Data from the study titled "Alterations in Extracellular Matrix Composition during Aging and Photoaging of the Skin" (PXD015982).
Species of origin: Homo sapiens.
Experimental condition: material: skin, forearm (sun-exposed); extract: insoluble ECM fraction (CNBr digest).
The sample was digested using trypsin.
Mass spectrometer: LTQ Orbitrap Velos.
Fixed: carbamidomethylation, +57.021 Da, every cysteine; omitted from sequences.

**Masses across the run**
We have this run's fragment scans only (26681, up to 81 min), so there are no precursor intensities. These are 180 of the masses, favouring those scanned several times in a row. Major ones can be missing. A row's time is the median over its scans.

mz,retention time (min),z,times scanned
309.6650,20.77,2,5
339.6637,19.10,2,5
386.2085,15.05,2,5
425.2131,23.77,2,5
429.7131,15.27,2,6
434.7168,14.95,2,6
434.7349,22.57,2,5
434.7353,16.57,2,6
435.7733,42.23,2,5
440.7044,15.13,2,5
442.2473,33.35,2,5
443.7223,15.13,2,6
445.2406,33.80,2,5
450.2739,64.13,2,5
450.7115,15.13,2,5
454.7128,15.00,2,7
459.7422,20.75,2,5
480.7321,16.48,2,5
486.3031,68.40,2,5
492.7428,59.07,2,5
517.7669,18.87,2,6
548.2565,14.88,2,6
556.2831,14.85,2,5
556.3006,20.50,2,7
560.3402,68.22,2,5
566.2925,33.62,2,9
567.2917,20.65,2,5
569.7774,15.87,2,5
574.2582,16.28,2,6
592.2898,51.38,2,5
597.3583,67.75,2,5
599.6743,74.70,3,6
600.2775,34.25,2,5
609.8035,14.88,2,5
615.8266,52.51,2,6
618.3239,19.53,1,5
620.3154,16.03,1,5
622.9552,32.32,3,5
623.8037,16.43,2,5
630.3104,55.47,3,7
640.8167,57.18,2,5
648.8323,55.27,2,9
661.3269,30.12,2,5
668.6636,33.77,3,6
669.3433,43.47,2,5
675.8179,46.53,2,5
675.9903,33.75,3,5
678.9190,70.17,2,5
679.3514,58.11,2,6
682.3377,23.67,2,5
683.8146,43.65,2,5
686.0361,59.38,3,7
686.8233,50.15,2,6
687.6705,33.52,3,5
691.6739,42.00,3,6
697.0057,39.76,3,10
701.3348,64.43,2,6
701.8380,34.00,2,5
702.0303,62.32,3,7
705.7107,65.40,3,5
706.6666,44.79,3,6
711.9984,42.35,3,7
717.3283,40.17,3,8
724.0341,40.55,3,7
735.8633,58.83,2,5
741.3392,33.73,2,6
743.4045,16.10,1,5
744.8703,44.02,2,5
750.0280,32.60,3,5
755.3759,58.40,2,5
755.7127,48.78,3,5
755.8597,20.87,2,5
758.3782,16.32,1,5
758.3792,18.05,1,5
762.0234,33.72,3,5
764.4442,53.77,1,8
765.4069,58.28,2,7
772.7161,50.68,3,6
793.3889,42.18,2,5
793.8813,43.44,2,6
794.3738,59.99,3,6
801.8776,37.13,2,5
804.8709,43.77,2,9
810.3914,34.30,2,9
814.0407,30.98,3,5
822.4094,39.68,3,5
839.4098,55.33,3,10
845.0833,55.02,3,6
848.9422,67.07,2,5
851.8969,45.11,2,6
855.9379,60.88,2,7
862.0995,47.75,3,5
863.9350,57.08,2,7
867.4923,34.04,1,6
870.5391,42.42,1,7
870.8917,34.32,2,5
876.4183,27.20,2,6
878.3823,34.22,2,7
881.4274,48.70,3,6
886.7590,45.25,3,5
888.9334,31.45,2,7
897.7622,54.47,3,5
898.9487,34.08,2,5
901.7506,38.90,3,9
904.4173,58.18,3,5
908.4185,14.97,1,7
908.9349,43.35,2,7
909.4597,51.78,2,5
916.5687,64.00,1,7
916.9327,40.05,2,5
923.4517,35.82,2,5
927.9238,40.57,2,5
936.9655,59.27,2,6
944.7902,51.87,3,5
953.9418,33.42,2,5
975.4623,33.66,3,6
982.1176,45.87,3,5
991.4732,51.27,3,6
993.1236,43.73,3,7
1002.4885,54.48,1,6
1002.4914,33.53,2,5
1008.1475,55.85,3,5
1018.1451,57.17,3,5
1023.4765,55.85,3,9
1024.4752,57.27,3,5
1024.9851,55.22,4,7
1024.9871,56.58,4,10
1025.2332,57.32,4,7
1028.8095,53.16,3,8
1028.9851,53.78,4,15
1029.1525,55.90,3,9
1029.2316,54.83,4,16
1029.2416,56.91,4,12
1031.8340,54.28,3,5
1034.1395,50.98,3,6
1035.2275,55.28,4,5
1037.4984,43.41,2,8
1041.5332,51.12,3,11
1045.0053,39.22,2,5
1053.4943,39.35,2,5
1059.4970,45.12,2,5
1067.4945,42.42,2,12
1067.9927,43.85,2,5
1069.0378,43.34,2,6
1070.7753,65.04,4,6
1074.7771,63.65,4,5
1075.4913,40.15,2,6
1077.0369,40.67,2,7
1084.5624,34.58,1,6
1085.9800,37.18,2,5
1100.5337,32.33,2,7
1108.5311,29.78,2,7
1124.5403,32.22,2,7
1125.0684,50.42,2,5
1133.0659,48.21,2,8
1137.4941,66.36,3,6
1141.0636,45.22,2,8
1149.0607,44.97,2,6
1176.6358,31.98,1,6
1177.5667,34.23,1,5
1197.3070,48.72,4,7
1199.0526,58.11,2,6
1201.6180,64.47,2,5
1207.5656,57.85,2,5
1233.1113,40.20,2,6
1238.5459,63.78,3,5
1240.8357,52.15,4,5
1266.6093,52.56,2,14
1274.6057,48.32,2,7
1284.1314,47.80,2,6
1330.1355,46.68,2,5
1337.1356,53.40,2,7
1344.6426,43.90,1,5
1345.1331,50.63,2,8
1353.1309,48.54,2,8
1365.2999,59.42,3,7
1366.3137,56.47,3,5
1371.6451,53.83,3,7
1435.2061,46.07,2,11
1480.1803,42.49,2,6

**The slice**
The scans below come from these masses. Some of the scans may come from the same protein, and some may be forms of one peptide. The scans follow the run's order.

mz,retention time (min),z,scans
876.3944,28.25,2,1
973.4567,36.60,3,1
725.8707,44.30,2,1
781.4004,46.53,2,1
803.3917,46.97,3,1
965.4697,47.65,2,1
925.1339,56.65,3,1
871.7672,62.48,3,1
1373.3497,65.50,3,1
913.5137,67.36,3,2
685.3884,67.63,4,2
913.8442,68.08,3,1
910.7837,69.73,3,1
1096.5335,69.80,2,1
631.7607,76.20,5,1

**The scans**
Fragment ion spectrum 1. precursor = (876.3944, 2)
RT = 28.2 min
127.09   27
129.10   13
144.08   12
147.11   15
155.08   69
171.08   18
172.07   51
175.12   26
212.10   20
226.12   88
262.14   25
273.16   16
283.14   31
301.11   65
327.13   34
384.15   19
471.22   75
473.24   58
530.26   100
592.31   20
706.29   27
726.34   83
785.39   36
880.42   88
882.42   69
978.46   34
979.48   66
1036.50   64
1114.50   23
Sequence: none found

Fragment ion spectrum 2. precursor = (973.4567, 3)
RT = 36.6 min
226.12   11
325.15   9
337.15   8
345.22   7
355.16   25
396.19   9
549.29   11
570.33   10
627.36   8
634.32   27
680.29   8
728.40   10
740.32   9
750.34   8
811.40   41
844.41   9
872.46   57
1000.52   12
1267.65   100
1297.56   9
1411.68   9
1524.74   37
Sequence: GPTGSP[Oxidation]GTSGPP[Oxidation]GSAGPP[Oxidation]GSP[Oxidation]GPQGSTGPQGIR
Conf.: less likely
Protein: Collagen alpha-2(V) chain (COL5A2, P05997), if the peptide is right
Fragment matches: 345.22 -> y3 | 570.33 -> y5 | 627.36 -> y6 | 728.40 -> y7 | 872.46 -> y9 | 1000.52 -> y10 | 549.29 -> y11++ | 1267.65 -> y13 | 634.32 -> y13++ | 1411.68 -> y15 | 1524.74 -> y16 | 811.40 -> y17++ | 1297.56 -> b16 | 740.32 -> b9-H2O | 226.12 -> int PQ | 325.15 -> int GPP[Oxidation]G | 355.16 -> int SGPP[Oxidation] | 396.19 -> int P[Oxidation]GPQ

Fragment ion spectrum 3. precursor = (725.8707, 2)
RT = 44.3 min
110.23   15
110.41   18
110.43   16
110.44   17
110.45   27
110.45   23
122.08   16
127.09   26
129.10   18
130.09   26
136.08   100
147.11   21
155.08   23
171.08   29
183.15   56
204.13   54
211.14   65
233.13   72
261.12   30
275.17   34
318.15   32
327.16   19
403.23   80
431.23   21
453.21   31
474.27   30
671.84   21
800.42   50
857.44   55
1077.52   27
Sequence: LPYGYGP[Oxidation]GGVAGAAGK
Conf.: more likely than not
Protein: Elastin (ELN, P15502), if the peptide is right
Fragment matches: 147.11 -> y1 | 204.13 -> y2 | 275.17 -> y3 | 403.23 -> y5 | 474.27 -> y6 | 800.42 -> y10 | 857.44 -> y11 | 1077.52 -> y13 | 211.14 -> b2 | 431.23 -> b4 | 129.10 -> y1-H2O | 130.09 -> y1-NH3 | 183.15 -> a2 | 171.08 -> int GP[Oxidation] | 233.13 -> int PY-CO | 261.12 -> int PY | 318.15 -> int PYG | 327.16 -> int P[Oxidation]GGV | 136.08 -> imm. Y

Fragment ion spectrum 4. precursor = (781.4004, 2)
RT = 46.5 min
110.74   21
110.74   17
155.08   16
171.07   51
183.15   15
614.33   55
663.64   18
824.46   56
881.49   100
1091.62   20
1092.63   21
Sequence: EGNP[Oxidation]GPLGPIGP[Oxidation]P[Oxidation]GVR
Conf.: less likely
Protein: Collagen alpha-2(V) chain (COL5A2, P05997), if the peptide is right
Fragment matches: 614.33 -> y6 | 824.46 -> y8 | 881.49 -> y9 | 1091.62 -> y11 | 155.08 -> int GP | 171.07 -> int P[Oxidation]G | 1092.63 -> y11 13C

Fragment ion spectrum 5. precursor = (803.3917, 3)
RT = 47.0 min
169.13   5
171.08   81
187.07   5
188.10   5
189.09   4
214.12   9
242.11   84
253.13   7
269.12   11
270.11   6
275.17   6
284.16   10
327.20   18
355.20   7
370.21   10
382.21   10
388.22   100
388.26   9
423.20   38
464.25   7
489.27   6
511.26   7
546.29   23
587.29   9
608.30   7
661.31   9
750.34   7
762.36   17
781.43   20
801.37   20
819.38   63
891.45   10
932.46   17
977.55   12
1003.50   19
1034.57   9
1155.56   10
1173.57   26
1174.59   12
Sequence: GETGPP[Oxidation]GPVGSP[Oxidation]GLP[Oxidation]GAIGTDGTP[Oxidation]GAK
Conf.: less likely
Protein: Collagen alpha-2(V) chain (COL5A2, P05997), if the peptide is right
Fragment matches: 275.17 -> y3 | 388.22 -> y4 | 489.27 -> y5 | 546.29 -> y6 | 661.31 -> y7 | 762.36 -> y8 | 819.38 -> y9 | 932.46 -> y10 | 1003.50 -> y11 | 1173.57 -> y13 | 587.29 -> y13++ | 187.07 -> b2 | 370.21 -> y4-H2O | 801.37 -> y9-H2O | 1155.56 -> y13-H2O | 270.11 -> b3-H2O | 171.08 -> int P[Oxidation]G | 242.11 -> int P[Oxidation]GA | 284.16 -> int P[Oxidation]GL | 355.20 -> int LP[Oxidation]GA | 464.25 -> int PP[Oxidation]GPV

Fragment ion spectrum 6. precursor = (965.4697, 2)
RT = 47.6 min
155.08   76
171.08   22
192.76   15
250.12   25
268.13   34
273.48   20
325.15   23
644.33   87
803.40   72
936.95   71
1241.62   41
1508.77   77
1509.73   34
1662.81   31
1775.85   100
Sequence: GPP[Oxidation]GPP[Oxidation]GPP[Oxidation]GEQGLP[Oxidation]GLEGR
Conf.: less likely
Protein: Collagen alpha-3(V) chain (COL5A3, P25940), if the peptide is right
Fragment matches: 644.33 -> y6 | 1241.62 -> y12 | 803.40 -> y16++ | 1662.81 -> y17 | 1775.85 -> y18 | 936.95 -> y19++ | 155.08 -> b2 | 268.13 -> b3 | 325.15 -> b4 | 250.12 -> b3-H2O | 171.08 -> int P[Oxidation]G

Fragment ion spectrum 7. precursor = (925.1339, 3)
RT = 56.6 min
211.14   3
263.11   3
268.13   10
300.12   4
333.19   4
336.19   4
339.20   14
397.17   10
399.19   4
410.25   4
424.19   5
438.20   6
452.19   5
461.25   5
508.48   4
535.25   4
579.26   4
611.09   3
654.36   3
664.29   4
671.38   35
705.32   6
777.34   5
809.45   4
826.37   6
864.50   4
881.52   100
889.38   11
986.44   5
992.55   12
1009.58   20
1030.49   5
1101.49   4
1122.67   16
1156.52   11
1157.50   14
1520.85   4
Sequence: GEAGHP[Oxidation]GPP[Oxidation]GPP[Oxidation]GPP[Oxidation]GEVIQPLPIQASR
Conf.: less likely
Protein: Collagen alpha-1(V) chain (COL5A1, P20908), if the peptide is right
Fragment matches: 333.19 -> y3 | 461.25 -> y4 | 671.38 -> y6 | 336.19 -> y6++ | 881.52 -> y8 | 1009.58 -> y9 | 1122.67 -> y10 | 1520.85 -> y14 | 809.45 -> y15++ | 452.19 -> b5 | 889.38 -> b10 | 986.44 -> b11 | 1156.52 -> b13 | 826.37 -> b18++ | 654.36 -> y6-NH3 | 864.50 -> y8-NH3 | 992.55 -> y9-NH3 | 424.19 -> a5 | 211.14 -> int PL | 268.13 -> int P[Oxidation]GP | 300.12 -> int P[Oxidation]GE | 339.20 -> int IQP | 397.17 -> int PP[Oxidation]GE | 399.19 -> int P[Oxidation]GEV | 438.20 -> int P[Oxidation]GPP[Oxidation]G | 535.25 -> int P[Oxidation]GPP[Oxidation]GP

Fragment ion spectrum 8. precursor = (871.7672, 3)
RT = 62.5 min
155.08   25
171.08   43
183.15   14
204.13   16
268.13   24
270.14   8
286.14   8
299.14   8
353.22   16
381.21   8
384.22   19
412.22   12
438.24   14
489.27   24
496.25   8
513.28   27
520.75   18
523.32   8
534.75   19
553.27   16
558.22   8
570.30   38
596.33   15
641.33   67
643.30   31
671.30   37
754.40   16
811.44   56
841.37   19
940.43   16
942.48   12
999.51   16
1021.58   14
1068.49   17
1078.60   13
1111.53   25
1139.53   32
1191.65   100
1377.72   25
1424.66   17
Sequence: GPSGLP[Oxidation]GSP[Oxidation]GPP[Oxidation]GPP[Oxidation]GIQGPAGLDGLDGK
Conf.: less likely
Protein: Collagen alpha-1(XVI) chain (COL16A1, Q07092), if the peptide is right
Fragment matches: 204.13 -> y2 | 489.27 -> y5 | 942.48 -> y10 | 999.51 -> y11 | 754.40 -> y16++ | 155.08 -> b2 | 299.14 -> b4 | 412.22 -> b5 | 384.22 -> a5

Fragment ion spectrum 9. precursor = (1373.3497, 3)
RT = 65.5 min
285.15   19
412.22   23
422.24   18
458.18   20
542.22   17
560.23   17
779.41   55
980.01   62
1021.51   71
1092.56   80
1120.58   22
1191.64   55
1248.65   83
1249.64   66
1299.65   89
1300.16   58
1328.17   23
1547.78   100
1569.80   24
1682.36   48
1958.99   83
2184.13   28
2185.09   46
Sequence: TGLSTVVN[Deamidated]STLCPPLPFSSSIRPCMLATCARPGRPSTK
Conf.: about even
Also possible: TGLSTVVNSTLCPPLPFSSSIRPCMLATCARPGRPSTK isolated at M+1 [less likely]; LVEEVKELCDGLELENEDVYM[Oxidation]ASTFGDFIQLLVRK [less likely]
Protein: ADAMTS-like protein 1 (ADAMTSL1, Q8N6G6), if the peptide is right
Fragment matches (top candidate): 1958.99 -> y17 | 980.01 -> y17++

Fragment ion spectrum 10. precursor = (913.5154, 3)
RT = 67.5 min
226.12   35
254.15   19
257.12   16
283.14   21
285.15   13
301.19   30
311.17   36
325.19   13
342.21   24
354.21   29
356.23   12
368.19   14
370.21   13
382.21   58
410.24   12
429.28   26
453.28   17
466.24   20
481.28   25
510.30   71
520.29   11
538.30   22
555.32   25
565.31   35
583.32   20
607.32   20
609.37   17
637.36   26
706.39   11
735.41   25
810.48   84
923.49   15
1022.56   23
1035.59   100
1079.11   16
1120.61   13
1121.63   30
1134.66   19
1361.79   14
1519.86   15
Sequence: AGAGLGGVPGVGGLGVSAGAVVPQPGAGVKPGK
Conf.: highly likely
Protein: Elastin (ELN, P15502)
Fragment matches: 301.19 -> y3 | 429.28 -> y4 | 810.48 -> y9 | 1035.59 -> y11 | 1134.66 -> y12 | 1361.79 -> y15 | 1519.86 -> y17 | 257.12 -> b4 | 370.21 -> b5 | 583.32 -> b8 | 1120.61 -> b15 | 466.24 -> b7-H2O | 565.31 -> b8-H2O | 342.21 -> a5 | 555.32 -> a8 | 226.12 -> int PGA | 254.15 -> int GVP | 283.14 -> int QPG | 285.15 -> int GLGG | 311.17 -> int GGVP | 325.19 -> int VPQ | 356.23 -> int AGVK | 368.19 -> int PGVGG | 382.21 -> int PGAGV | 481.28 -> int PGVGGL | 510.30 -> int PGAGVK

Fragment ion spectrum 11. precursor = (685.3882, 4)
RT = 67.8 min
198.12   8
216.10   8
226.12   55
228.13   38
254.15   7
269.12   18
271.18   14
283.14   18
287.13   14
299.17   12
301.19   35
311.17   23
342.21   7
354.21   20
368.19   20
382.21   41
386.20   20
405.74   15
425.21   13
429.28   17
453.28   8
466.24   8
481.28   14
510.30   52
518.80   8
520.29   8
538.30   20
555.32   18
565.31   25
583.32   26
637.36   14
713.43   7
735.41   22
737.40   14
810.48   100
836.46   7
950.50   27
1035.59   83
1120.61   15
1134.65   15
The same neutral mass as scan 10, at another charge and at about the same time. Recurring here: scan 10's b8, b15, y3, y4, y9, y11 and y12.
Sequence: AGAGLGGVPGVGGLGVSAGAVVPQPGAGVKPGK
Conf.: highly likely
Protein: Elastin (ELN, P15502)
Fragment matches: 301.19 -> y3 | 429.28 -> y4 | 713.43 -> y8 | 810.48 -> y9 | 405.74 -> y9++ | 1035.59 -> y11 | 1134.65 -> y12 | 583.32 -> b8 | 737.40 -> b10 | 836.46 -> b11 | 950.50 -> b13 | 1120.61 -> b15 | 466.24 -> b7-H2O | 565.31 -> b8-H2O | 555.32 -> a8 | 198.12 -> int PQ-CO | 216.10 -> int SAG | 226.12 -> int PQ | 228.13 -> int GLG | 254.15 -> int GVP | 283.14 -> int QPG | 287.13 -> int SAGA | 299.17 -> int GAGL | 311.17 -> int GGVP | 368.19 -> int PGVGG | 382.21 -> int PGAGV | 481.28 -> int PGVGGL | 510.30 -> int PGAGVK

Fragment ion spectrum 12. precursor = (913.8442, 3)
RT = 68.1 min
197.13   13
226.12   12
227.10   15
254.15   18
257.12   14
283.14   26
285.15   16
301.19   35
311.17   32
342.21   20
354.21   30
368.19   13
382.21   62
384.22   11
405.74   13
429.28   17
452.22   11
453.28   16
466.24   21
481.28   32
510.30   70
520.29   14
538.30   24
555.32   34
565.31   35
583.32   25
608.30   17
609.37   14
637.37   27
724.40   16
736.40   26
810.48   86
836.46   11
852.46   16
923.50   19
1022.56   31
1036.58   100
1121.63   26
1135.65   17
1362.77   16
Relative to scan 10, the neutral mass is about 0.99 Da heavier. The peaks in common include that scan's b4, b8, y3, y4 and y9. Shifted by that mass: scan 10's y11 to 1036.58, y12 to 1135.65, y15 to 1362.77.
Sequence: AGAGLGGVPGVGGLGVSAGAVVPQ[Deamidated]PGAGVKPGK
Conf.: highly likely
Protein: Elastin (ELN, P15502)
Fragment matches: 301.19 -> y3 | 429.28 -> y4 | 810.48 -> y9 | 405.74 -> y9++ | 1036.58 -> y11 | 1135.65 -> y12 | 1362.77 -> y15 | 257.12 -> b4 | 583.32 -> b8 | 836.46 -> b11 | 466.24 -> b7-H2O | 565.31 -> b8-H2O | 555.32 -> a8 | 226.12 -> int PGA | 254.15 -> int GVP | 283.14 -> int PGAG | 285.15 -> int GLGG | 311.17 -> int GGVP | 368.19 -> int PGVGG | 382.21 -> int PGAGV | 481.28 -> int PGVGGL | 510.30 -> int PGAGVK

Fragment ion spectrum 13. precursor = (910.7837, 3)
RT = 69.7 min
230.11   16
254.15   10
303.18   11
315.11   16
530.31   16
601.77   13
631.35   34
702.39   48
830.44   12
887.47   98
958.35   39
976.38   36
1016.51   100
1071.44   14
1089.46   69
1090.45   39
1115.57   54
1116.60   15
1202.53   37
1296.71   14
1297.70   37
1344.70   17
Sequence: CPGVSGEDSSLLLATQVEGQATNLQR
Conf.: almost certain
Protein: Junction plakoglobin (JUP, P14923)
Fragment matches: 303.18 -> y2 | 530.31 -> y4 | 631.35 -> y5 | 702.39 -> y6 | 830.44 -> y7 | 887.47 -> y8 | 1016.51 -> y9 | 1115.57 -> y10 | 1344.70 -> y12 | 315.11 -> b3 | 976.38 -> b10 | 1089.46 -> b11 | 1202.53 -> b12 | 958.35 -> b10-H2O | 1071.44 -> b11-H2O | 230.11 -> int TQ | 254.15 -> int PGV

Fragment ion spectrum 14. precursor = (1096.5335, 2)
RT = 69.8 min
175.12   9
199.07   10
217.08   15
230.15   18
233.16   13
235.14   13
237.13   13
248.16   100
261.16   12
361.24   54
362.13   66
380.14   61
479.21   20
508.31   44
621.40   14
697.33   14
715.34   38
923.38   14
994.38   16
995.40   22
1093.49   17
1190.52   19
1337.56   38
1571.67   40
Sequence: ESYVVHTNYDEYAIFLTK
Conf.: almost certain
Protein: Protein AMBP (AMBP, P02760)
Fragment matches: 248.16 -> y2 | 361.24 -> y3 | 508.31 -> y4 | 621.40 -> y5 | 217.08 -> b2 | 380.14 -> b3 | 479.21 -> b4 | 715.34 -> b6 | 1093.49 -> b9 | 1337.56 -> b11 | 1571.67 -> b13 | 230.15 -> y2-H2O | 199.07 -> b2-H2O | 362.13 -> b3-H2O | 697.33 -> b6-H2O | 1190.52 -> b10-H2O | 233.16 -> int IF-CO | 237.13 -> int VH | 261.16 -> int IF

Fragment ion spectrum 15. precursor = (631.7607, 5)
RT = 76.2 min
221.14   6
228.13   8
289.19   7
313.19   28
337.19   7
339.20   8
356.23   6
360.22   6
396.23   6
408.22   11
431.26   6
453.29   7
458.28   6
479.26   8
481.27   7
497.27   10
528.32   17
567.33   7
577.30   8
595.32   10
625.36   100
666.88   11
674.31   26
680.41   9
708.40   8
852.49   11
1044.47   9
Sequence: AAQFGLVGAAGLGGLGVGGLGVPGVGGLGGIPPAAAAK
Conf.: about even
Protein: Elastin (ELN, P15502), if the peptide is right
Fragment matches: 289.19 -> y3 | 360.22 -> y4 | 431.26 -> y5 | 528.32 -> y6 | 625.36 -> y7 | 313.19 -> y7++ | 852.49 -> y10 | 666.88 -> y16++ | 228.13 -> int VGA | 337.19 -> int PPAA | 408.22 -> int PPAAA | 479.26 -> int PPAAAA | 481.27 -> int PGVGGL

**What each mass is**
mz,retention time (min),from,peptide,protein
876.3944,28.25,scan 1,unknown,-
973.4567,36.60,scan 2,GPTGSP[Oxidation]GTSGPP[Oxidation]GSAGPP[Oxidation]GSP[Oxidation]GPQGSTGPQGIR (only a guess),"COL5A2, if the peptide is right"
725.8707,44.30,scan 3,LPYGYGP[Oxidation]GGVAGAAGK (uncertain),"ELN, if the peptide is right"
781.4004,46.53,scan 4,EGNP[Oxidation]GPLGPIGP[Oxidation]P[Oxidation]GVR (only a guess),"COL5A2, if the peptide is right"
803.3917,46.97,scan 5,GETGPP[Oxidation]GPVGSP[Oxidation]GLP[Oxidation]GAIGTDGTP[Oxidation]GAK (only a guess),"COL5A2, if the peptide is right"
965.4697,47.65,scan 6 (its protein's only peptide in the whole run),GPP[Oxidation]GPP[Oxidation]GPP[Oxidation]GEQGLP[Oxidation]GLEGR (only a guess),"COL5A3, if the peptide is right (rests on one peptide)"
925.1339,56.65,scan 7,GEAGHP[Oxidation]GPP[Oxidation]GPP[Oxidation]GPP[Oxidation]GEVIQPLPIQASR (only a guess),"COL5A1, if the peptide is right"
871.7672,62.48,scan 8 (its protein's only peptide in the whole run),GPSGLP[Oxidation]GSP[Oxidation]GPP[Oxidation]GPP[Oxidation]GIQGPAGLDGLDGK (only a guess),"COL16A1, if the peptide is right (rests on one peptide)"
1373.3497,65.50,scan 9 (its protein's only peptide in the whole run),TGLSTVVN[Deamidated]STLCPPLPFSSSIRPCMLATCARPGRPSTK (only a guess),"ADAMTSL1, if the peptide is right (rests on one peptide)"
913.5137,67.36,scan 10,AGAGLGGVPGVGGLGVSAGAVVPQPGAGVKPGK,ELN
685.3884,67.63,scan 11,AGAGLGGVPGVGGLGVSAGAVVPQPGAGVKPGK,ELN
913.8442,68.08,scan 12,AGAGLGGVPGVGGLGVSAGAVVPQ[Deamidated]PGAGVKPGK,ELN
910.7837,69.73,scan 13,CPGVSGEDSSLLLATQVEGQATNLQR,JUP
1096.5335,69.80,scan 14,ESYVVHTNYDEYAIFLTK,AMBP
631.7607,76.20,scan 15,AAQFGLVGAAGLGGLGVGGLGVPGVGGLGGIPPAAAAK (uncertain),"ELN, if the peptide is right"